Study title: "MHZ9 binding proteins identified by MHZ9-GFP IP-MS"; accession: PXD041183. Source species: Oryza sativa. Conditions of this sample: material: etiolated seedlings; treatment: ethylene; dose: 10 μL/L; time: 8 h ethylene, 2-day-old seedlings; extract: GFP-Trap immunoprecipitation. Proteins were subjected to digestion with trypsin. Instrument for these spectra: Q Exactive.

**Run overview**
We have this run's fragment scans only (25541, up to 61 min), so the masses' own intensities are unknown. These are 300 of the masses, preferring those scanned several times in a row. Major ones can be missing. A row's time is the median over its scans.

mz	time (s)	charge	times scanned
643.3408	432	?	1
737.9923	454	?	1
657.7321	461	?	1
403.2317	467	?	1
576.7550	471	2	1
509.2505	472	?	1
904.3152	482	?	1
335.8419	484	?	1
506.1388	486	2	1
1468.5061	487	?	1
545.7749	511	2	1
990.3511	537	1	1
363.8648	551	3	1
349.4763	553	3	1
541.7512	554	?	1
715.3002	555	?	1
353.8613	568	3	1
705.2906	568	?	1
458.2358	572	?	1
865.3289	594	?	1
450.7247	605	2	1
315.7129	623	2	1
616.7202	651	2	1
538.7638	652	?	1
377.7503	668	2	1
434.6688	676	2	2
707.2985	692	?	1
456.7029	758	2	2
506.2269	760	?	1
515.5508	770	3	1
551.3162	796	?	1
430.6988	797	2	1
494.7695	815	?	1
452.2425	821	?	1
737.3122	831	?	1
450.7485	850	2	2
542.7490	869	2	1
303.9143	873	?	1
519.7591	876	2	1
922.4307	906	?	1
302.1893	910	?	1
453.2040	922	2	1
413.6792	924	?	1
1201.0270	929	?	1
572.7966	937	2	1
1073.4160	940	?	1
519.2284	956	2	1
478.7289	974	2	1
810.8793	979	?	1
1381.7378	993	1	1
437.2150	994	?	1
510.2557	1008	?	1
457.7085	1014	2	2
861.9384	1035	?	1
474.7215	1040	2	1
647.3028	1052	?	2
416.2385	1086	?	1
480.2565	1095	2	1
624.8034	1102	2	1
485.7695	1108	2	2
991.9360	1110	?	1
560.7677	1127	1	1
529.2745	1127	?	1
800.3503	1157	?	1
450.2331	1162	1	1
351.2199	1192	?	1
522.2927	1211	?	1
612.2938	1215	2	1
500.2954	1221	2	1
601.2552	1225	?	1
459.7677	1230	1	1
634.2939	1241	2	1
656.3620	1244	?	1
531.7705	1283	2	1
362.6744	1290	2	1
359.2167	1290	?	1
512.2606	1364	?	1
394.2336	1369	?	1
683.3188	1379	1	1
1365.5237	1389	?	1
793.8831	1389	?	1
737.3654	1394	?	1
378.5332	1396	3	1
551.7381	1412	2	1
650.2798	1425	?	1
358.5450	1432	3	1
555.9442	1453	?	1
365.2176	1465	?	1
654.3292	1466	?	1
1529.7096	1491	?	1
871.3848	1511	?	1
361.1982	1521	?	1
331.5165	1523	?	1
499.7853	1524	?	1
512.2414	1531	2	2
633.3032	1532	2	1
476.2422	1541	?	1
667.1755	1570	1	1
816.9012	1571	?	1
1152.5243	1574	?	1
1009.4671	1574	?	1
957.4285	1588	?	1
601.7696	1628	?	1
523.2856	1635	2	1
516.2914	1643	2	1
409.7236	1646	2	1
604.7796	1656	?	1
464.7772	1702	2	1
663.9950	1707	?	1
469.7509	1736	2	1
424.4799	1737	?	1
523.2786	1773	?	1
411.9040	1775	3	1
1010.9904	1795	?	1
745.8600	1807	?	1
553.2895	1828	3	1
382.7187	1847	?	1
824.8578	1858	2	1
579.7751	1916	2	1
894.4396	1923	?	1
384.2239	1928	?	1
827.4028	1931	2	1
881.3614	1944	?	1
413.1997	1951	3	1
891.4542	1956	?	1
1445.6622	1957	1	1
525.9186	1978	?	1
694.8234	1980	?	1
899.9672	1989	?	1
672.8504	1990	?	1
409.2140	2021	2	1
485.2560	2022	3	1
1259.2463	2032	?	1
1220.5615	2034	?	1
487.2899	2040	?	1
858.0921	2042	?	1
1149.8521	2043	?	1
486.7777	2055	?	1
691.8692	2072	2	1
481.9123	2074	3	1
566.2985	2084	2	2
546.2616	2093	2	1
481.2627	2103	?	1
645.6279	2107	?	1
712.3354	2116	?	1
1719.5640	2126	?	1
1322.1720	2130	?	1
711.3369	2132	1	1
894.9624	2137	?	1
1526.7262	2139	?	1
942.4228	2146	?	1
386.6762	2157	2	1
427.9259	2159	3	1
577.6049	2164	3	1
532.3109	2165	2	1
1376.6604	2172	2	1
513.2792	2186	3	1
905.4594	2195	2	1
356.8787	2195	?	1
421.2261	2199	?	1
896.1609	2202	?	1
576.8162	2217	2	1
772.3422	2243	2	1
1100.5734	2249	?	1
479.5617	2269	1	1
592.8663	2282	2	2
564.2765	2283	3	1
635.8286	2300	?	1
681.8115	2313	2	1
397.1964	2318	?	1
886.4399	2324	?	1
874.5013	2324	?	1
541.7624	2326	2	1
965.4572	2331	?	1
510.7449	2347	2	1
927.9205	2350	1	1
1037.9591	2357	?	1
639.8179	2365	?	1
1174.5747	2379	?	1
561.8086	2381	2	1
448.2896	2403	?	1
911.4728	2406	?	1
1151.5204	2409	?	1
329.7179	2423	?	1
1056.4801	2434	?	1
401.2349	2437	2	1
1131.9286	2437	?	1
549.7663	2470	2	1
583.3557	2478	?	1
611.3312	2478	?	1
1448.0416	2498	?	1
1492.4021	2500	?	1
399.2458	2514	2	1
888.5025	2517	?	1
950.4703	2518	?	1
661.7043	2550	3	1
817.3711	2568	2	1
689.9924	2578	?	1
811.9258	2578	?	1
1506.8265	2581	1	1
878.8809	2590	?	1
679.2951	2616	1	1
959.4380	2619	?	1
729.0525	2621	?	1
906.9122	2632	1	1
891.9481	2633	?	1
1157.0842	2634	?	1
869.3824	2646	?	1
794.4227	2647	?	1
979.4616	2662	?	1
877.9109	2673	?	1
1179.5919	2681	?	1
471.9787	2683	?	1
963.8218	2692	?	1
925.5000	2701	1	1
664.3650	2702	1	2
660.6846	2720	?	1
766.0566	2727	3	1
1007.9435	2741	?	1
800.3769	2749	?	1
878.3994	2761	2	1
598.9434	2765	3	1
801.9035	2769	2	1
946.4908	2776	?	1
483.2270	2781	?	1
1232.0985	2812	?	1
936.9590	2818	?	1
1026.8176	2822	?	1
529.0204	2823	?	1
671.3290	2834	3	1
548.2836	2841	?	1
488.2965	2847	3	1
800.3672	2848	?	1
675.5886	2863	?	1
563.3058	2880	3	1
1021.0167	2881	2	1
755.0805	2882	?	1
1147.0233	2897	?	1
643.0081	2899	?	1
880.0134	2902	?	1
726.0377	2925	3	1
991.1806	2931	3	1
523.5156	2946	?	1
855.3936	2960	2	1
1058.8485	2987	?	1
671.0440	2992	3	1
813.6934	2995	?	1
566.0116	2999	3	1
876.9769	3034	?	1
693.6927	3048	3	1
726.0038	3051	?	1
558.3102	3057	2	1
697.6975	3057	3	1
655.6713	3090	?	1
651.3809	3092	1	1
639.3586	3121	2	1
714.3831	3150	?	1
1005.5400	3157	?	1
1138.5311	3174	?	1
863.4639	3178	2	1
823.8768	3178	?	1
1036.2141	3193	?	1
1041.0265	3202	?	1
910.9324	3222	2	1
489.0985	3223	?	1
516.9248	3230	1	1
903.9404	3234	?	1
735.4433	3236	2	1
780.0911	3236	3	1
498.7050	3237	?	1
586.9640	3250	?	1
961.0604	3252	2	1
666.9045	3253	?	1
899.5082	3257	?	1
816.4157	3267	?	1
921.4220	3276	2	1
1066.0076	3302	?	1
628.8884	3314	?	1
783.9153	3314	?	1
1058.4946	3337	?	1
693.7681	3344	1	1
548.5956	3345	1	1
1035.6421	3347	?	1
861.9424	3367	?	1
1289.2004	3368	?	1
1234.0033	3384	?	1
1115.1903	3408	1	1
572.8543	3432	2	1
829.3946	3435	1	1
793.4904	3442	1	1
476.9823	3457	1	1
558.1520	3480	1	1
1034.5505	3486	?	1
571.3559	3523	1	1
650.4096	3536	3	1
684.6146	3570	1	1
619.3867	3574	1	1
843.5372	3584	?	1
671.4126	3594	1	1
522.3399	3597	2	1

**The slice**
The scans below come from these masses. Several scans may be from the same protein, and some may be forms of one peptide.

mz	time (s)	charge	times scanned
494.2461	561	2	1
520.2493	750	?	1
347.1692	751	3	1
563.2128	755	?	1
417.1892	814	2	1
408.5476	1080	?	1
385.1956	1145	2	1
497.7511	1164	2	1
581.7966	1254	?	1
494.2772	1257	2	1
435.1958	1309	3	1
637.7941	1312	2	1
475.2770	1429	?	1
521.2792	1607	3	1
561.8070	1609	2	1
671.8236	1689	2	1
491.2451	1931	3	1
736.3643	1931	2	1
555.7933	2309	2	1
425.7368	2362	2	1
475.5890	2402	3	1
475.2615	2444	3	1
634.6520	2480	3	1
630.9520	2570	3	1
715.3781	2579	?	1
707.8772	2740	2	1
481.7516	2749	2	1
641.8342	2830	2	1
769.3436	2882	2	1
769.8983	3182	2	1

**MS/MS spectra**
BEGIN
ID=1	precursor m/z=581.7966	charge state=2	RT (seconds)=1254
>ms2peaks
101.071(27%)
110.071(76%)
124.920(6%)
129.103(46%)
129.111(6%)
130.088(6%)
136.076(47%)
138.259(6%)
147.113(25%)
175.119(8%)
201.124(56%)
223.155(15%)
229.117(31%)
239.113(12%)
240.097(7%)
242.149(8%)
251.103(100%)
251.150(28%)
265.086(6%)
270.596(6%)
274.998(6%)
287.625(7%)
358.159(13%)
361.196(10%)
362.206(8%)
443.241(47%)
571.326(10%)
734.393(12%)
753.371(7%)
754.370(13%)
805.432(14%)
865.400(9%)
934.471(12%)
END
Assignments: [(136.08, "Y immonium"), (175.12, "y1"), (201.12, "a2"), (229.12, "b2"), (358.16, "b3"), (443.24, "y4"), (571.33, "y5"), (734.39, "y6"), (805.43, "y7"), (934.47, "y8")]
Sequence: DIEAYKPGNR (99%)
Source protein: 1-Cys peroxiredoxin A (Os07g0638300, P0C5C9) (or a close relative)

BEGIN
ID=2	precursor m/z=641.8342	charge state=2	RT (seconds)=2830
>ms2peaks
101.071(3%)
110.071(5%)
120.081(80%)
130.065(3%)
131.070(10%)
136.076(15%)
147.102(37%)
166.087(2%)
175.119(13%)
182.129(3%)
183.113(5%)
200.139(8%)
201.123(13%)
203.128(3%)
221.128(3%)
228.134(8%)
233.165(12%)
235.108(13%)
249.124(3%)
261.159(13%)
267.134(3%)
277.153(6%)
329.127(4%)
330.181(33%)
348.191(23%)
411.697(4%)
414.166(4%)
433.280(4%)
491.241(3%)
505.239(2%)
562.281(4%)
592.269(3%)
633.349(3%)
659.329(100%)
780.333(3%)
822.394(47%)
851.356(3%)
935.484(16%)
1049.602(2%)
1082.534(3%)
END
Assignments: [(120.08, "F immonium"), (136.08, "Y immonium"), (175.12, "y1"), (183.11, "b2-18"), (201.12, "b2"), (233.17, "int FL-28"), (235.11, "int SF"), (261.16, "int FL"), (277.15, "int LY"), (329.13, "int PAC(+57.02)"), (330.18, "b3-18"), (348.19, "b3"), (411.70, "y7^2+"), (491.24, "y4"), (562.28, "y5"), (659.33, "y6"), (822.39, "y7"), (935.48, "y8"), (1082.53, "y9")]
Sequence: LSFLYPAC(+57.02)VGR (99%)
Source protein: 1-Cys peroxiredoxin A (Os07g0638300, P0C5C9)

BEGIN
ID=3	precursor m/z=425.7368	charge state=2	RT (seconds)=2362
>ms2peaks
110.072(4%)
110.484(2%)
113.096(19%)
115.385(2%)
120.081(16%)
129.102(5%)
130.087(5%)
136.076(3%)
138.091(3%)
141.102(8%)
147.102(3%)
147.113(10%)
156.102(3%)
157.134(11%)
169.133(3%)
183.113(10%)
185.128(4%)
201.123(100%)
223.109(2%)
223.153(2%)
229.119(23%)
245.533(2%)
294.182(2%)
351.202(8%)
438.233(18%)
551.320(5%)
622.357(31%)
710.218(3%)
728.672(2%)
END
Assignments: [(120.08, "F immonium"), (129.10, "y1-18"), (130.09, "y1-17"), (147.11, "y1"), (157.13, "int LA-28"), (185.13, "int LA"), (201.12, "a2"), (229.12, "b2"), (294.18, "y2"), (351.20, "y3"), (438.23, "y4"), (551.32, "y5"), (622.36, "y6")]
Sequence: DLALSGFK (99%)
Source protein: NEDD8-activating enzyme E1 catalytic subunit (Os01g0271500, A0A0P0V127)

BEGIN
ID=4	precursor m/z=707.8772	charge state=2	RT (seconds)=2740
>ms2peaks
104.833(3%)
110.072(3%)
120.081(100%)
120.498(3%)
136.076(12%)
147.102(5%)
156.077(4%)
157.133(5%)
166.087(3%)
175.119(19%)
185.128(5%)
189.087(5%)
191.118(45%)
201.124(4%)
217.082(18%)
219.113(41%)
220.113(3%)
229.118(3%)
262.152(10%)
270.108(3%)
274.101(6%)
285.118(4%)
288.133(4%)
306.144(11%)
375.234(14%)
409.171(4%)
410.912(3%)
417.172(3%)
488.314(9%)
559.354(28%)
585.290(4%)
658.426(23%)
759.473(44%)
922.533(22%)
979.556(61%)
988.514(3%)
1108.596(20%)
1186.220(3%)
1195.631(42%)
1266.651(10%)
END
Assignments: [(120.08, "F immonium"), (136.08, "Y immonium"), (157.13, "int AI-28"), (175.12, "y1"), (185.13, "int AI"), (189.09, "int SE-28"), (191.12, "a2"), (201.12, "int TV"), (217.08, "int SE"), (219.11, "b2"), (262.15, "y2"), (274.10, "int SEG"), (288.13, "b3-18"), (306.14, "b3"), (375.23, "y3"), (417.17, "b4-18"), (488.31, "y4"), (559.35, "y5"), (658.43, "y6"), (759.47, "y7"), (922.53, "y8"), (979.56, "y9"), (1108.60, "y10"), (1195.63, "y11"), (1266.65, "y12")]
Sequence: FASEGYTVAILSR via the M+1 peak (99%)
Source protein: Os08g0476300 protein (Os08g0476300, A0A0P0XH60)

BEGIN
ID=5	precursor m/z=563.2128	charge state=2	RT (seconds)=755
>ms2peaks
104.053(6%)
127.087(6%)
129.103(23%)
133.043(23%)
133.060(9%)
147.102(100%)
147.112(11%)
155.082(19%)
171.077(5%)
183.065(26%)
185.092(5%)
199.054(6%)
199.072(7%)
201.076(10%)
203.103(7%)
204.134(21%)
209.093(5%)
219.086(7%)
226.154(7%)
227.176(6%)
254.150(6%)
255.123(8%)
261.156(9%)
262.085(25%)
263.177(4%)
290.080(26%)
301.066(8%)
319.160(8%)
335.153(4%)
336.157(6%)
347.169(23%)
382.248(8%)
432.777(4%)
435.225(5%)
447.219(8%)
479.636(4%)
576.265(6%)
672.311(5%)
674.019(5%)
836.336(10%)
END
Assignments: [(104.05, "M immonium"), (129.10, "y1-18"), (133.04, "a1"), (147.11, "y1"), (204.13, "y2"), (262.09, "a2"), (290.08, "b2"), (319.16, "y3"), (447.22, "y5"), (576.27, "y6"), (836.34, "y8")]
Sequence: C(+57.02)EMEEGADGK (99%)
Source protein: Flavone 3'-O-methyltransferase 1 (COMT, Q6ZD89)

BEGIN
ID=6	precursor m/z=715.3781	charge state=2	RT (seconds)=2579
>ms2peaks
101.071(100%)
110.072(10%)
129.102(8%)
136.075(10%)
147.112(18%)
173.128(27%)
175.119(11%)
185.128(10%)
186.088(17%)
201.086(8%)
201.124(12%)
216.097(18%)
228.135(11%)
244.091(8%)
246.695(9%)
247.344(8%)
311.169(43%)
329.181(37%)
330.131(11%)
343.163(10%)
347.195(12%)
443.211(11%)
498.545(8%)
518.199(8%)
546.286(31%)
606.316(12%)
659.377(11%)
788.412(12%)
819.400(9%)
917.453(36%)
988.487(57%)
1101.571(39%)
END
Assignments: [(101.07, "Q immonium"), (129.10, "y1-18"), (147.11, "y1"), (173.13, "a2"), (185.13, "int LA"), (201.09, "int AE"), (201.12, "b2"), (216.10, "int SQ"), (311.17, "b3-18"), (329.18, "b3"), (330.13, "int AEE"), (347.20, "y3"), (443.21, "int LAEE"), (546.29, "y5"), (606.32, "y11-18^2+"), (659.38, "y6"), (788.41, "y7"), (917.45, "y8"), (988.49, "y9"), (1101.57, "y10")]
Sequence: LSQLAEEIAQEAK (99%)
Source protein: Os08g0476300 protein (Os08g0476300, A0A0P0XH60)

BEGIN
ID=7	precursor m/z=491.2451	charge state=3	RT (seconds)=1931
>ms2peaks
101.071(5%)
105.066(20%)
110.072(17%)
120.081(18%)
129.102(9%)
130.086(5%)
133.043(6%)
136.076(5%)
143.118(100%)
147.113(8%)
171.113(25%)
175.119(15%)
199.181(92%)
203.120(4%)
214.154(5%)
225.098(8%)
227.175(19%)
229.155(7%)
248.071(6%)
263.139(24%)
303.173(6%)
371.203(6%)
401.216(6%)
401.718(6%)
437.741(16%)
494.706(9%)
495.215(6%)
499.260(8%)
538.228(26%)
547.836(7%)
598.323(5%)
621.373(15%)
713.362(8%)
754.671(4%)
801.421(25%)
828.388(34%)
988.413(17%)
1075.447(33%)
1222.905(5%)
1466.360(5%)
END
Assignments: [(101.07, "Q immonium"), (110.07, "H immonium"), (129.10, "y1-18"), (130.09, "y1-17"), (133.04, "C(cam) immonium"), (143.12, "int LG-28"), (147.11, "y1"), (171.11, "int LG"), (199.18, "a2"), (225.10, "int SH"), (227.18, "b2"), (248.07, "int SC(+57.02)"), (371.20, "y3"), (494.71, "y8^2+"), (499.26, "y4"), (538.23, "y9^2+"), (598.32, "y5"), (713.36, "y6"), (828.39, "y7"), (988.41, "y8"), (1075.45, "y9")]
Sequence: LLGISC(+57.02)DDVQSHK (99%)
Source protein: 1-Cys peroxiredoxin A (Os07g0638300, P0C5C9) (or a close relative)

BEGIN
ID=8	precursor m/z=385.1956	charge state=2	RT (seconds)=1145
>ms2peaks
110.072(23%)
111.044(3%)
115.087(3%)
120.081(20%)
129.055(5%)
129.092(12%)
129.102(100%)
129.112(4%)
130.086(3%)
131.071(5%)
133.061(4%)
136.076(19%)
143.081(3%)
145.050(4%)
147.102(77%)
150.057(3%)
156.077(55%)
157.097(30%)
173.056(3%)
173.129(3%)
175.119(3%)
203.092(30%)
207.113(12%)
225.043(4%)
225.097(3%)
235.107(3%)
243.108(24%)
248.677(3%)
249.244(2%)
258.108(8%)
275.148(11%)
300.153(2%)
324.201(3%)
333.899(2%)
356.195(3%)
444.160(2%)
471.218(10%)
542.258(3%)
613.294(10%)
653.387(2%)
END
Assignments: [(110.07, "H immonium"), (115.09, "int AA-28"), (129.10, "a2"), (143.08, "int AA"), (156.08, "y1"), (157.10, "b2"), (225.10, "y2-18"), (243.11, "y2"), (258.11, "int AAD"), (300.15, "int ADL"), (356.20, "y3"), (471.22, "y4"), (542.26, "y5"), (613.29, "y6")]
Sequence: GVAADLSH (99%)
Source protein: Malate dehydrogenase (OsJ_27438, Q6ZA87)

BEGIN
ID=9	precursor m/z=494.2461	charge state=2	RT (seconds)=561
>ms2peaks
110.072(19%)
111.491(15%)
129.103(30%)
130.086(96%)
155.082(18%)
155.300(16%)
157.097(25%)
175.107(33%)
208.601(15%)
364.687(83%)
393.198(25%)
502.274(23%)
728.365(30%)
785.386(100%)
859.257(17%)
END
Assignments: [(155.08, "int GP"), (175.11, "a2"), (364.69, "y6^2+"), (393.20, "y7^2+"), (502.27, "y4"), (728.37, "y6"), (785.39, "y7")]
Sequence: TTGPEQQAR (80%)
Source protein: Phytochrome A (PHYA, Q10DU0), if the peptide is right

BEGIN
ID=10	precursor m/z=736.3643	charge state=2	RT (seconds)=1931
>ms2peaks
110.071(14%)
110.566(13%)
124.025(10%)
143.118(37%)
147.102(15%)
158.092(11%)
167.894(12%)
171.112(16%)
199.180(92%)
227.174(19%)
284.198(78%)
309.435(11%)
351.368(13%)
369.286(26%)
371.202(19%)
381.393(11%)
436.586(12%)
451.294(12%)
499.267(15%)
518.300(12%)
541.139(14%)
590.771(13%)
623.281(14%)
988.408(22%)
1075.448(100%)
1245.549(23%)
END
Same neutral mass as scan 7, at another charge and at about the same time. The peaks in common include scan 7's b2, y3, y4, y8 and y9.
Assignments: [(110.07, "H immonium"), (143.12, "int LG-28"), (171.11, "int LG"), (199.18, "a2"), (227.17, "b2"), (284.20, "b3"), (371.20, "y3"), (499.27, "y4"), (623.28, "y11^2+"), (988.41, "y8"), (1075.45, "y9"), (1245.55, "y11")]
Sequence: LLGISC(+57.02)DDVQSHK (99%)
Source protein: 1-Cys peroxiredoxin A (Os07g0638300, P0C5C9) (or a close relative)

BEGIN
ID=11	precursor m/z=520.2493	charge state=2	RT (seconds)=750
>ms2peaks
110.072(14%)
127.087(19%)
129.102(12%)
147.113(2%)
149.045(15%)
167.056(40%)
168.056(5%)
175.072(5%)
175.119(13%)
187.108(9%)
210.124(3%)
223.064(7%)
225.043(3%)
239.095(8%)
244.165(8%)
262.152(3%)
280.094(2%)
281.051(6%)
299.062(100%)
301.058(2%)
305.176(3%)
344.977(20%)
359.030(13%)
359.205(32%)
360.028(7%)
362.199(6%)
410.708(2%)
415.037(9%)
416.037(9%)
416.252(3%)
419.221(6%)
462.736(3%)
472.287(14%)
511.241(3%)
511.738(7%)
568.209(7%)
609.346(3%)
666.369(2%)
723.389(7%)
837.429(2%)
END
Assignments: [(110.07, "H immonium"), (175.07, "a2"), (175.12, "y1"), (262.15, "y2"), (305.18, "y5^2+"), (359.21, "y3"), (362.20, "y7^2+"), (410.71, "y8-17^2+"), (419.22, "y8^2+"), (462.74, "y9^2+"), (472.29, "y4"), (511.24, "p-18^2+"), (511.74, "p-17^2+"), (568.21, "b6"), (609.35, "y5"), (666.37, "y6"), (723.39, "y7"), (837.43, "y8")]
Sequence: DSNGGHLPSR (99%)
Source protein: 1-Cys peroxiredoxin A (Os07g0638300, P0C5C9) (or a close relative)

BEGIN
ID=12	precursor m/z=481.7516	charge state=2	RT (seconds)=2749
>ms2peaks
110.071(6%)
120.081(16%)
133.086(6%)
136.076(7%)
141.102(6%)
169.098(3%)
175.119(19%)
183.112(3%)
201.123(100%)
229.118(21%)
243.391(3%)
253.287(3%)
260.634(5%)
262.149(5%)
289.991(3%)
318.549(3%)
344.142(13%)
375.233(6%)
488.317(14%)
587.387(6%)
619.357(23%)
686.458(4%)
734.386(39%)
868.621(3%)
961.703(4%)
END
Assignments: [(175.12, "y1"), (201.12, "a2"), (229.12, "b2"), (262.15, "y2"), (344.14, "b3"), (375.23, "y3"), (488.32, "y4"), (619.36, "y5"), (734.39, "y6")]
Sequence: DLDMLLSR (99%)
Source protein: NEDD8-activating enzyme E1 catalytic subunit (Os01g0271500, A0A0P0V127)

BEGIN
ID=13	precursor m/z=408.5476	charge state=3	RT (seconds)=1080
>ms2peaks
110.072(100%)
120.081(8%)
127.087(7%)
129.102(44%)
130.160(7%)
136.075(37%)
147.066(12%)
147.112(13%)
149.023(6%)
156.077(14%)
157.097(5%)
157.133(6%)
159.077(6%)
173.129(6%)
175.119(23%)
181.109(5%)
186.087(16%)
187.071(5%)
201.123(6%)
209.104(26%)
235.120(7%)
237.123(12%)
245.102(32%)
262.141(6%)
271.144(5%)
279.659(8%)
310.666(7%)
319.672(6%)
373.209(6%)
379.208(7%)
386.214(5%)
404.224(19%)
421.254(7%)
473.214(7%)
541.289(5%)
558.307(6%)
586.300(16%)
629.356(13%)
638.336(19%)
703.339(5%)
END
Assignments: [(110.07, "H immonium"), (136.08, "Y immonium"), (175.12, "y1"), (181.11, "a2"), (209.10, "b2"), (235.12, "int PH"), (262.14, "y5-18^2+"), (271.14, "y5^2+"), (310.67, "y6-18^2+"), (319.67, "y6^2+"), (386.21, "y4-18"), (404.22, "y4"), (473.21, "b4"), (541.29, "y5"), (558.31, "a5"), (586.30, "b5"), (638.34, "y6")]
Sequence: HATYLPHTAGR (99%)
Source protein: Small ribosomal subunit protein uS7c (Os01g0100700, A0A8J8Y851)

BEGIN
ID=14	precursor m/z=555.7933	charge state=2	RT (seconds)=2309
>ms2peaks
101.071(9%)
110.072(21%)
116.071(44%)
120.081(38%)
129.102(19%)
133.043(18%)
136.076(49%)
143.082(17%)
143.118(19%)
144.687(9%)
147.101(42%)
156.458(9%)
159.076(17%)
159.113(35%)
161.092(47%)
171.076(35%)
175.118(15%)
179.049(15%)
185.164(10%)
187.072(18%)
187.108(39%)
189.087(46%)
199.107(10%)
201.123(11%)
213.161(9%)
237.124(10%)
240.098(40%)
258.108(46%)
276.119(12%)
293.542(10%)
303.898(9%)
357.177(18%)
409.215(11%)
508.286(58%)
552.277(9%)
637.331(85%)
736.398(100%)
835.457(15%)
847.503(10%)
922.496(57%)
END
Assignments: [(120.08, "F immonium"), (159.11, "int SV-28"), (161.09, "a2"), (171.08, "b2-18"), (175.12, "y1"), (187.11, "int SV"), (189.09, "b2"), (258.11, "b3-18"), (276.12, "b3"), (357.18, "b4-18"), (409.22, "y3"), (508.29, "y4"), (637.33, "y5"), (736.40, "y6"), (835.46, "y7"), (922.50, "y8")]
Sequence: STSVVEVFSR (99%)
Source protein: Tubulin alpha-2 chain (TUBA, Q53M52)

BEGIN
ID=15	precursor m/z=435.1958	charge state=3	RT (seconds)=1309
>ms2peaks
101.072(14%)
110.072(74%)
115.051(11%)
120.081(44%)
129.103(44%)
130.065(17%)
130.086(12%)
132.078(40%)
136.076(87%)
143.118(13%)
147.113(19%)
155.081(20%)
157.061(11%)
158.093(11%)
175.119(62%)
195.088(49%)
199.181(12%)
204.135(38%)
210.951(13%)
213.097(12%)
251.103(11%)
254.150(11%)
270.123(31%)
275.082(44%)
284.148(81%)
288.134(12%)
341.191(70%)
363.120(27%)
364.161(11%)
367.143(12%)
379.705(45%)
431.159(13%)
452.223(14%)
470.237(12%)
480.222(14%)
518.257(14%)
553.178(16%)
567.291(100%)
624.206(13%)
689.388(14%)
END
Assignments: [(110.07, "H immonium"), (129.10, "y1-18"), (130.09, "y1-17"), (136.08, "Y immonium"), (147.11, "y1"), (195.09, "int HG"), (204.14, "y2"), (275.08, "b2"), (284.15, "y5^2+"), (341.19, "y3"), (364.16, "int PEH"), (452.22, "y4-18"), (470.24, "y4"), (553.18, "b4"), (567.29, "y5"), (624.21, "b5")]
Sequence: NC(+57.02)YDALPEHGK (99%)
Source protein: Flavone 3'-O-methyltransferase 1 (COMT, Q6ZD89)

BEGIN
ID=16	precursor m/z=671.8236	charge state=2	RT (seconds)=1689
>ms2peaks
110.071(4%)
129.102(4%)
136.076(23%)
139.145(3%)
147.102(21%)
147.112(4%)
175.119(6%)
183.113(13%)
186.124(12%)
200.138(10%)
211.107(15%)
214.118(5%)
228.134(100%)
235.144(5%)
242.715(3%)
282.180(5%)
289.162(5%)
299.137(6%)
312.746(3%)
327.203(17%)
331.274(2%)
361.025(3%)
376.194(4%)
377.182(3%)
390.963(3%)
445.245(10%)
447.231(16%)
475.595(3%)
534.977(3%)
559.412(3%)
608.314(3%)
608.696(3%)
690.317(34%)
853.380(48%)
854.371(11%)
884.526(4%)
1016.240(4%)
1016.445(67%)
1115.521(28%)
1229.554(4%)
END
Assignments: [(136.08, "Y immonium"), (175.12, "y1"), (186.12, "int NV-28"), (200.14, "a2"), (211.11, "b2-17"), (214.12, "int NV"), (228.13, "b2"), (289.16, "y3"), (327.20, "b3"), (376.19, "y4"), (377.18, "int NVY"), (447.23, "y5"), (690.32, "y7"), (853.38, "y8"), (1016.45, "y9"), (1115.52, "y10"), (1229.55, "y11")]
Sequence: INVYYNEASGGR (99%)
Source protein: Tubulin beta-7 chain (TUBB7, P37832) (or a close relative)

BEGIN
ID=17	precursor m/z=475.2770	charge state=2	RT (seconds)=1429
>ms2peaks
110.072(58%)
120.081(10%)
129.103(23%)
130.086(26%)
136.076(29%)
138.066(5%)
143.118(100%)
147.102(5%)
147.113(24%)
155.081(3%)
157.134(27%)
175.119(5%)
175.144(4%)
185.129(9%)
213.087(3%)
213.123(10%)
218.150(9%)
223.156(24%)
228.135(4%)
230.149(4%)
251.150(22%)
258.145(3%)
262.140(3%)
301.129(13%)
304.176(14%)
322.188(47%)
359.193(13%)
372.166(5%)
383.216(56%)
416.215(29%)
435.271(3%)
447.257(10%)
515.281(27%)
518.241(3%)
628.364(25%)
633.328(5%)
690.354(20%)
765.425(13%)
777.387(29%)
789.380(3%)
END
Assignments: [(110.07, "H immonium"), (129.10, "y1-18"), (130.09, "y1-17"), (147.11, "y1"), (155.08, "int GP"), (157.13, "a2"), (185.13, "b2"), (213.09, "int PD"), (223.16, "int LH-28"), (251.15, "int LH"), (258.15, "y5^2+"), (262.14, "y2"), (304.18, "b3-18"), (322.19, "b3"), (359.19, "y3"), (383.22, "y7^2+"), (416.22, "y4"), (435.27, "b4"), (515.28, "y5"), (628.36, "y6"), (765.43, "y7")]
Sequence: ALHIVGPDK (99%)
Source protein: 1-Cys peroxiredoxin A (Os07g0638300, P0C5C9) (or a close relative)

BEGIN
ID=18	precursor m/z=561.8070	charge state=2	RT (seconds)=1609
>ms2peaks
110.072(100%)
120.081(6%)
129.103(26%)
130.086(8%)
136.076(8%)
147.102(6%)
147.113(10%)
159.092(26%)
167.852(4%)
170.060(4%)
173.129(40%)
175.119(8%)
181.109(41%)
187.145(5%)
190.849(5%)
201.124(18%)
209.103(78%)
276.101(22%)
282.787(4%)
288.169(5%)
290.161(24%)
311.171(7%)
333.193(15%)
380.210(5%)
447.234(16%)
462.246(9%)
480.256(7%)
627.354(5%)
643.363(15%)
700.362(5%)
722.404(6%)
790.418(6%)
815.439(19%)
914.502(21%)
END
Assignments: [(110.07, "H immonium"), (129.10, "y1-18"), (130.09, "y1-17"), (147.11, "y1"), (159.09, "W immonium"), (181.11, "a2"), (209.10, "b2"), (290.16, "b3-18"), (311.17, "int PVN"), (333.19, "y2"), (447.23, "y3"), (462.25, "b5-18"), (480.26, "b5"), (790.42, "b8"), (815.44, "y7"), (914.50, "y8")]
Sequence: HAVATPVNWK (99%)
Source protein: 1-Cys peroxiredoxin A (Os07g0638300, P0C5C9) (or a close relative)

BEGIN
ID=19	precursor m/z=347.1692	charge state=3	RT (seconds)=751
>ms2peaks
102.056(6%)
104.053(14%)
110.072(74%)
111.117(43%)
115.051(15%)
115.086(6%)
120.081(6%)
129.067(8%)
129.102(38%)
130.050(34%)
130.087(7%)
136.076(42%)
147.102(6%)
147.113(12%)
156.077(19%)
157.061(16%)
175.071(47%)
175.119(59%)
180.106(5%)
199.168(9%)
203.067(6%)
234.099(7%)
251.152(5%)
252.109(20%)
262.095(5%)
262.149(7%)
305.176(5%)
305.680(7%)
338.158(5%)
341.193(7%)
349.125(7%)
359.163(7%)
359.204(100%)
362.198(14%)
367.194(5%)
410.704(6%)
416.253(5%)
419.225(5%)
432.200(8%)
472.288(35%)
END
Same neutral mass as scan 11, at another charge and at about the same time. Shared peaks include that scan's y1, y2, y3, y4, y5^2+, y7^2+ and y8^2+.
Assignments: [(110.07, "H immonium"), (115.05, "int GG"), (175.07, "a2"), (175.12, "y1"), (180.11, "y3^2+"), (203.07, "b2"), (251.15, "int HL"), (252.11, "int GGH"), (262.15, "y2"), (305.18, "y5^2+"), (341.19, "y3-18"), (359.20, "y3"), (362.20, "y7^2+"), (410.70, "y8-17^2+"), (419.23, "y8^2+"), (472.29, "y4")]
Sequence: DSNGGHLPSR (99%)
Source protein: 1-Cys peroxiredoxin A (Os07g0638300, P0C5C9) (or a close relative)

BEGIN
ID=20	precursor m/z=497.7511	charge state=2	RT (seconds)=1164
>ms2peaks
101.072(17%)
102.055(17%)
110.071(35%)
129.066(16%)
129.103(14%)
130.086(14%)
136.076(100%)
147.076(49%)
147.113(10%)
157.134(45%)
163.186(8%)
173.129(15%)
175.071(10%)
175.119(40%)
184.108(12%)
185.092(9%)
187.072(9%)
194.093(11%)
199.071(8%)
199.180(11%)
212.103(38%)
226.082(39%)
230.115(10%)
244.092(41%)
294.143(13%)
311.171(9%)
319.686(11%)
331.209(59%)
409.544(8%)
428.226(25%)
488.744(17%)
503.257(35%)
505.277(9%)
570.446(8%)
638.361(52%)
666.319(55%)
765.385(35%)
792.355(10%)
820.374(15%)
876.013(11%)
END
Assignments: [(101.07, "a1"), (136.08, "Y immonium"), (175.12, "y1"), (212.10, "b2-18"), (230.12, "b2"), (311.17, "b3-18"), (331.21, "y3"), (428.23, "y4-18"), (488.74, "p-18^2+"), (503.26, "y5"), (666.32, "y6"), (765.39, "y7"), (820.37, "b8")]
Sequence: QTVYGDGVR (99%)
Source protein: Phytochrome A (PHYA, Q10DU0)

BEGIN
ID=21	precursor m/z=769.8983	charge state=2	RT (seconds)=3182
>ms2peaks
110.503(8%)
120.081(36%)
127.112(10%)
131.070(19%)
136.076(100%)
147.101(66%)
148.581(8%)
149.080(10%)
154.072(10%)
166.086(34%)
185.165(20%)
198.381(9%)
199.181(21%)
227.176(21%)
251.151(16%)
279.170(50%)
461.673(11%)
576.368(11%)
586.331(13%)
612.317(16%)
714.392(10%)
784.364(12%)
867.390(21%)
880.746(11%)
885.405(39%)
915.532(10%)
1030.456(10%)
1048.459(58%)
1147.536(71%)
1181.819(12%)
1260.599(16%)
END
Assignments: [(120.08, "F immonium"), (136.08, "Y immonium"), (166.09, "y1"), (199.18, "int IL-28"), (227.18, "int IL"), (251.15, "b2"), (279.17, "y2"), (612.32, "b5"), (784.36, "b7"), (867.39, "b8-18"), (885.41, "b8"), (1030.46, "b9-18"), (1048.46, "b9"), (1147.54, "b10")]
Sequence: IHDFVGDTYVILF (99%)
Source protein: 1-Cys peroxiredoxin A (Os07g0638300, P0C5C9)

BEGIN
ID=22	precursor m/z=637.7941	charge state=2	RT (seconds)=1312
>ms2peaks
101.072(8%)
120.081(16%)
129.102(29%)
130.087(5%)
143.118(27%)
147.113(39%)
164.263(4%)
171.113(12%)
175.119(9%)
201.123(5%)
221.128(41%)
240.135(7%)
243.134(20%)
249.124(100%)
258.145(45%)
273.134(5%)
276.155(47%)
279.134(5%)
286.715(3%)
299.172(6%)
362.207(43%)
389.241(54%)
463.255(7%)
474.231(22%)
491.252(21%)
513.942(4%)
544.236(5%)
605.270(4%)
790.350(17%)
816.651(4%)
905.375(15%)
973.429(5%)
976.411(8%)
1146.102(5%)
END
Assignments: [(101.07, "Q immonium"), (143.12, "a2"), (171.11, "b2"), (175.12, "y1"), (299.17, "b3"), (474.23, "y4"), (605.27, "y5"), (790.35, "y7"), (905.38, "y8"), (976.41, "y9")]
Sequence: GIQADGQMPSDR (99%)
Source protein: a variant or close relative of Tubulin alpha-2 chain (TUBA, Q53M52)

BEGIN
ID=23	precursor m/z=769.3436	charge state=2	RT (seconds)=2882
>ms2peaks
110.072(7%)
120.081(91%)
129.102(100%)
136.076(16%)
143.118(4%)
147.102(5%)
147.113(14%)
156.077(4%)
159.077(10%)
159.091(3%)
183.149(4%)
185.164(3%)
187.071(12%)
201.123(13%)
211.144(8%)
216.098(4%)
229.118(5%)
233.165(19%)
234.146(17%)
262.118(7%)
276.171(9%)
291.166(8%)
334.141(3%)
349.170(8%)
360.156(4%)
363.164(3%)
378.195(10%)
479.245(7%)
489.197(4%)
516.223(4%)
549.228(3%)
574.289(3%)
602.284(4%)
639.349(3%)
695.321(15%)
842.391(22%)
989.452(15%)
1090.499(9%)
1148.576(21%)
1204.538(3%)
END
Assignments: [(120.08, "F immonium"), (129.10, "y1-18"), (147.11, "y1"), (159.08, "a2"), (187.07, "b2"), (216.10, "int NT"), (262.12, "int FN"), (291.17, "y3"), (334.14, "b3"), (363.16, "int FNT"), (378.20, "y4"), (479.25, "y5"), (549.23, "b5"), (695.32, "y7"), (842.39, "y8"), (989.45, "y9"), (1090.50, "y10"), (1204.54, "y11")]
Sequence: DAFNTFFSETSSGK (99%)
Source protein: a variant or close relative of Tubulin alpha-2 chain (TUBA, Q53M52)

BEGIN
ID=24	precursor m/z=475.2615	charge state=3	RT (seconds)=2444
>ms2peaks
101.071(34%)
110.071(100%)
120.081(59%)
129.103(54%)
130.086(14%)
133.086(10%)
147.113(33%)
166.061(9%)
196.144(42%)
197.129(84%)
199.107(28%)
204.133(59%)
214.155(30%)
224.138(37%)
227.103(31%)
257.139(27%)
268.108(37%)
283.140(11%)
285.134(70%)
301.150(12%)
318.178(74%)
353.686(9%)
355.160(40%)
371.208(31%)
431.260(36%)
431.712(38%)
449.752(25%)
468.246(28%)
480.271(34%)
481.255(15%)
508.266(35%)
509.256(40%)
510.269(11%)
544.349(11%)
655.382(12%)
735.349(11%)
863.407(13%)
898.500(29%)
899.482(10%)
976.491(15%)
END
Assignments: [(101.07, "a1"), (110.07, "H immonium"), (120.08, "F immonium"), (129.10, "y1-18"), (130.09, "y1-17"), (147.11, "y1"), (199.11, "int PE-28"), (204.13, "y2"), (214.16, "a2"), (224.14, "b2-18"), (227.10, "int PE"), (257.14, "int FH-28"), (285.13, "int FH"), (301.15, "y3-17"), (318.18, "y3"), (355.16, "int PEQ"), (371.21, "b3-18"), (431.26, "y4"), (431.71, "b7-18^2+"), (449.75, "y8^2+"), (468.25, "int PEQL"), (508.27, "b4-18"), (509.26, "b4-17"), (544.35, "y5"), (655.38, "y6-17"), (735.35, "b6-17"), (863.41, "b7-17"), (898.50, "y8"), (976.49, "b8-17")]
Sequence: QLFHPEQLINGK (99%)
Source protein: a variant or close relative of Tubulin alpha-2 chain (TUBA, Q53M52)

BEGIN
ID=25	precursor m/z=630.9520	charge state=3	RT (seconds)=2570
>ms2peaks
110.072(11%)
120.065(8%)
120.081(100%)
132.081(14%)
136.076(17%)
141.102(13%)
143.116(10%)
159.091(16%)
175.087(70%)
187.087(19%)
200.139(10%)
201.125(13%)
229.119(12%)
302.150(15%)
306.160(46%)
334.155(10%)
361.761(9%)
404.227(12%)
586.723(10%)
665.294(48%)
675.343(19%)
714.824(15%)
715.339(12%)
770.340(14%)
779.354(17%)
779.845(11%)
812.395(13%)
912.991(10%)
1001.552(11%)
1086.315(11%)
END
Assignments: [(110.07, "H immonium"), (120.08, "F immonium"), (159.09, "W immonium"), (201.13, "int EV-28"), (229.12, "int EV"), (306.16, "a2"), (334.16, "b2"), (404.23, "y4"), (665.29, "y12^2+"), (675.34, "b5"), (714.82, "y13^2+"), (770.34, "y14-18^2+"), (779.35, "y14^2+"), (779.85, "b13^2+"), (812.40, "y8")]
Sequence: FWEVIC(+57.02)DEHGVDATGR (90%)
Source protein: Tubulin beta-7 chain (TUBB7, P37832)

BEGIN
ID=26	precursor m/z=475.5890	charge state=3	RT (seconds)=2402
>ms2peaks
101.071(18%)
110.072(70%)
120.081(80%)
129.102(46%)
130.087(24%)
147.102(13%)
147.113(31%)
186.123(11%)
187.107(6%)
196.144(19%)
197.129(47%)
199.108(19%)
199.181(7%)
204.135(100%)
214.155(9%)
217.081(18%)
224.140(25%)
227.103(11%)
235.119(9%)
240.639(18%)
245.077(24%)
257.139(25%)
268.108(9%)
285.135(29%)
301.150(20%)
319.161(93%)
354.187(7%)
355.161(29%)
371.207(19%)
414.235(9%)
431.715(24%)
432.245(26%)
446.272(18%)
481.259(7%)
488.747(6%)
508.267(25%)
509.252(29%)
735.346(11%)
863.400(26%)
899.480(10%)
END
Against scan 24, the neutral mass is about 0.98 Da heavier. The peaks in common include scan 24's y1 and y2. Shifted by that mass: scan 24's y3 to 319.16, y4 to 432.25, y8 to 899.48.
Assignments: [(101.07, "a1"), (110.07, "H immonium"), (120.08, "F immonium"), (129.10, "y1-18"), (130.09, "y1-17"), (147.11, "y1"), (186.12, "y2-18"), (187.11, "y2-17"), (199.11, "int PE-28"), (204.14, "y2"), (214.16, "a2"), (224.14, "b2-18"), (227.10, "int PE"), (235.12, "int HP"), (257.14, "int FH-28"), (285.14, "int FH"), (301.15, "y3-18"), (319.16, "y3"), (355.16, "int PEQ"), (371.21, "b3-18"), (414.24, "y4-18"), (431.72, "b7-18^2+"), (432.25, "y4"), (488.75, "b8-17^2+"), (508.27, "b4-18"), (509.25, "b4-17"), (735.35, "b6-17"), (863.40, "b7-17"), (899.48, "y8")]
Sequence: QLFHPEQLIN(+0.98)GK (90%)
Source protein: a variant or close relative of Tubulin alpha-2 chain (TUBA, Q53M52)

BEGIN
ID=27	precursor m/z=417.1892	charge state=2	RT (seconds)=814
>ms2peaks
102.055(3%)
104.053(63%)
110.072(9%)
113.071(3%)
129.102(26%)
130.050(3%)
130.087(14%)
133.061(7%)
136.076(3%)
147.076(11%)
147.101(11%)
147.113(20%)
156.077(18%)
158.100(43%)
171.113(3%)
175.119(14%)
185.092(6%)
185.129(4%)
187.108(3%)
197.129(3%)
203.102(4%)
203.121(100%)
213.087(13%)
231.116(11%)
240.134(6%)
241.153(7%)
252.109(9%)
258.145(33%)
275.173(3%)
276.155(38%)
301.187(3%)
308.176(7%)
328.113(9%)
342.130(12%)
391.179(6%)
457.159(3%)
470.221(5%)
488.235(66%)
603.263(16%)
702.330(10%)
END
Assignments: [(102.06, "E immonium"), (104.05, "M immonium"), (129.10, "y1-18"), (130.09, "y1-17"), (147.11, "y1"), (185.09, "int DP-28"), (203.12, "a2"), (213.09, "int DP"), (231.12, "b2"), (258.15, "y2-18"), (276.16, "y2"), (328.11, "int DPD"), (342.13, "int PDE"), (391.18, "y3"), (457.16, "int DPDE"), (470.22, "y4-18"), (488.24, "y4"), (603.26, "y5"), (702.33, "y6")]
Sequence: MVDPDEK (99%)
Source protein: 1-Cys peroxiredoxin A (Os07g0638300, P0C5C9) (or a close relative)

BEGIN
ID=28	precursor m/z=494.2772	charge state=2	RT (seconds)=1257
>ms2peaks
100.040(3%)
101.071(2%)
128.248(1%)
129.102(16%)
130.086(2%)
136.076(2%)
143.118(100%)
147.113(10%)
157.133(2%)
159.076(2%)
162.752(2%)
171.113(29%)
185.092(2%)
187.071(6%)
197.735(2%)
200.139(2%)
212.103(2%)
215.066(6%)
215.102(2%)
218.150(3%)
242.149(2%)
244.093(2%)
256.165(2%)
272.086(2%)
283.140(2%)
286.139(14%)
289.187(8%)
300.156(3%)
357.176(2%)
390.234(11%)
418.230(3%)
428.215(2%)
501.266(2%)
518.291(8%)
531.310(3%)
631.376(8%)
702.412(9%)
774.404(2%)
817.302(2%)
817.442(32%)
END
Assignments: [(101.07, "Q immonium"), (129.10, "y1-18"), (130.09, "y1-17"), (143.12, "a2"), (147.11, "y1"), (159.08, "int DA-28"), (171.11, "b2"), (187.07, "int DA"), (200.14, "y2-18"), (215.10, "int VD"), (218.15, "y2"), (242.15, "int LQ"), (286.14, "b3"), (289.19, "y3"), (300.16, "int DAL"), (357.18, "b4"), (390.23, "y4"), (428.22, "int DALQ"), (501.27, "y5-17"), (518.29, "y5"), (631.38, "y6"), (702.41, "y7"), (817.44, "y8")]
Sequence: AVDALQTAAK (99%)
Source protein: 1-Cys peroxiredoxin A (Os07g0638300, P0C5C9) (or a close relative)

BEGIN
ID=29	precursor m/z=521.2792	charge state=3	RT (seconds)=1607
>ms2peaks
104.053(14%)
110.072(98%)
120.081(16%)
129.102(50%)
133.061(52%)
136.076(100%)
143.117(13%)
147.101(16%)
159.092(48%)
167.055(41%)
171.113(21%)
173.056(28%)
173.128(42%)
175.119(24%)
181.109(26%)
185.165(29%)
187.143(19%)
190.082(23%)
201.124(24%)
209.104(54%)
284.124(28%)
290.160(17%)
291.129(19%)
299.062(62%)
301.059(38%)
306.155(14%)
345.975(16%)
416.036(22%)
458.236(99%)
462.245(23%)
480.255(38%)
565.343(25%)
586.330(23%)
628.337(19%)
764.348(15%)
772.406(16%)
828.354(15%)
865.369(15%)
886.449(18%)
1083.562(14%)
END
Against scan 18, this peptide measures about 439.22 Da heavier. Recurring here: that scan's b2 and b5. Moved by the same mass: scan 18's y1 to 586.33 (y5 here), y2 to 772.41 (y6 here), y3 to 886.45 (y7 here).
Assignments: [(110.07, "H immonium"), (159.09, "W immonium"), (175.12, "y1"), (181.11, "a2"), (209.10, "b2"), (284.12, "int PGE"), (290.16, "b3-18"), (458.24, "y4"), (462.25, "b5-18"), (480.26, "b5"), (586.33, "y5"), (772.41, "y6"), (886.45, "y7")]
Sequence: HAVATPVNWKPGER (99%)
Source protein: 1-Cys peroxiredoxin A (Os07g0638300, P0C5C9) (or a close relative)

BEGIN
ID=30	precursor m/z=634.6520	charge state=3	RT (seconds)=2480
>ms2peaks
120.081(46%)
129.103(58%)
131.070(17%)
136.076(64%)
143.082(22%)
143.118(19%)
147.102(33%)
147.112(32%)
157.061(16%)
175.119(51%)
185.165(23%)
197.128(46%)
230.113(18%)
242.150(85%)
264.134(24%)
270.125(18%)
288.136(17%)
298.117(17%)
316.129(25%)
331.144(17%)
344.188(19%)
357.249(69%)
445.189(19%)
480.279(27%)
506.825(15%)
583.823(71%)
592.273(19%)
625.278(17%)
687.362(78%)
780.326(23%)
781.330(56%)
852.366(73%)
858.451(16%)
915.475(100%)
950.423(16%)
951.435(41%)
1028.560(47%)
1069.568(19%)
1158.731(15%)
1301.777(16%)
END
Assignments: [(129.10, "y1-18"), (136.08, "Y immonium"), (147.11, "y1"), (331.14, "b3"), (344.19, "y7^2+"), (445.19, "b4"), (480.28, "int PPSVV"), (583.82, "y12^2+"), (687.36, "y7"), (1069.57, "y11")]
Sequence: C(+57.02)GINYQPPSVVPSGDLAK (90%)
Source protein: a variant or close relative of Tubulin alpha-2 chain (TUBA, Q53M52)

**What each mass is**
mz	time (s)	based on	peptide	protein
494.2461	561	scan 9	TTGPEQQAR (uncertain)	PHYA, if the peptide is right
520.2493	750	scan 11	DSNGGHLPSR	Os07g0638300 (or a close relative)
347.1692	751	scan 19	DSNGGHLPSR	Os07g0638300 (or a close relative)
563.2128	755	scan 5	C(+57.02)EMEEGADGK	COMT
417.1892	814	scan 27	MVDPDEK	Os07g0638300 (or a close relative)
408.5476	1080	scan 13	HATYLPHTAGR	Small ribosomal subunit protein uS7c (A0A8J8Y851)
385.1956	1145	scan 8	GVAADLSH	Malate dehydrogenase (Q6ZA87)
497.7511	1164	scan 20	QTVYGDGVR	PHYA
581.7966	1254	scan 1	DIEAYKPGNR	Os07g0638300 (or a close relative)
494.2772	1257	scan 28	AVDALQTAAK	Os07g0638300 (or a close relative)
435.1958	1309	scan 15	NC(+57.02)YDALPEHGK	COMT
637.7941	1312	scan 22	GIQADGQMPSDR	a variant or close relative of TUBA
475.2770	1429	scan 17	ALHIVGPDK	Os07g0638300 (or a close relative)
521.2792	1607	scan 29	HAVATPVNWKPGER	Os07g0638300 (or a close relative)
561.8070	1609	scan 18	HAVATPVNWK	Os07g0638300 (or a close relative)
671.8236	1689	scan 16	INVYYNEASGGR	TUBB7 (or a close relative)
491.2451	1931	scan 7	LLGISC(+57.02)DDVQSHK	Os07g0638300 (or a close relative)
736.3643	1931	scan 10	LLGISC(+57.02)DDVQSHK	Os07g0638300 (or a close relative)
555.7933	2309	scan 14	STSVVEVFSR	TUBA
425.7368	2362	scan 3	DLALSGFK	NEDD8-activating enzyme E1 catalytic subunit (A0A0P0V127)
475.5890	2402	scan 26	QLFHPEQLIN(+0.98)GK	a variant or close relative of TUBA
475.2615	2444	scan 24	QLFHPEQLINGK	a variant or close relative of TUBA
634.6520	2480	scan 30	C(+57.02)GINYQPPSVVPSGDLAK	a variant or close relative of TUBA
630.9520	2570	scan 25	FWEVIC(+57.02)DEHGVDATGR	TUBB7
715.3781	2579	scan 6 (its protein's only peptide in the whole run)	LSQLAEEIAQEAK	Os08g0476300 protein (A0A0P0XH60) (rests on one peptide)
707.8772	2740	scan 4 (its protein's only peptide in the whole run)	FASEGYTVAILSR via the M+1 peak	Os08g0476300 protein (A0A0P0XH60) (rests on one peptide)
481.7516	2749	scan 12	DLDMLLSR	NEDD8-activating enzyme E1 catalytic subunit (A0A0P0V127)
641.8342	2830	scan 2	LSFLYPAC(+57.02)VGR	Os07g0638300
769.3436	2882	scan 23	DAFNTFFSETSSGK	a variant or close relative of TUBA
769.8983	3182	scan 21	IHDFVGDTYVILF	Os07g0638300

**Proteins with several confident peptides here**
- Scans 1, 2, 7, 10, 11, 17, 18, 19, 21, 27, 28 and 29: 10 peptides of 1-Cys peroxiredoxin A (Os07g0638300, P0C5C9). These scans cover residues 24-36, 67-79, 84-93, 112-137, 141-151 and 159-182 of its 220 residues. 8 of the peptides could also come from a close relative.
- Scans 3 and 12: 2 peptides of NEDD8-activating enzyme E1 catalytic subunit (Os01g0271500, A0A0P0V127). These scans cover residues 17-24 and 64-71 of its 451 residues.
- Scans 4 and 6: 2 peptides of Os08g0476300 protein (Os08g0476300, A0A0P0XH60). These scans cover residues 32-44 and 49-61 of its 257 residues.
- Scans 5 and 15: 2 peptides of Flavone 3'-O-methyltransferase 1 (COMT, Q6ZD89). These scans cover residues 96-105 and 287-297 of its 368 residues.
- Scans 14, 22, 23, 24, 26 and 30: 5 peptides of Tubulin alpha-2 chain (TUBA, Q53M52) or of its close relatives.
- Scans 16 and 25: 2 peptides of Tubulin beta-7 chain (TUBB7, P37832). These scans cover residues 20-35 and 47-58 of its 444 residues. 1 of the peptides could also come from a close relative.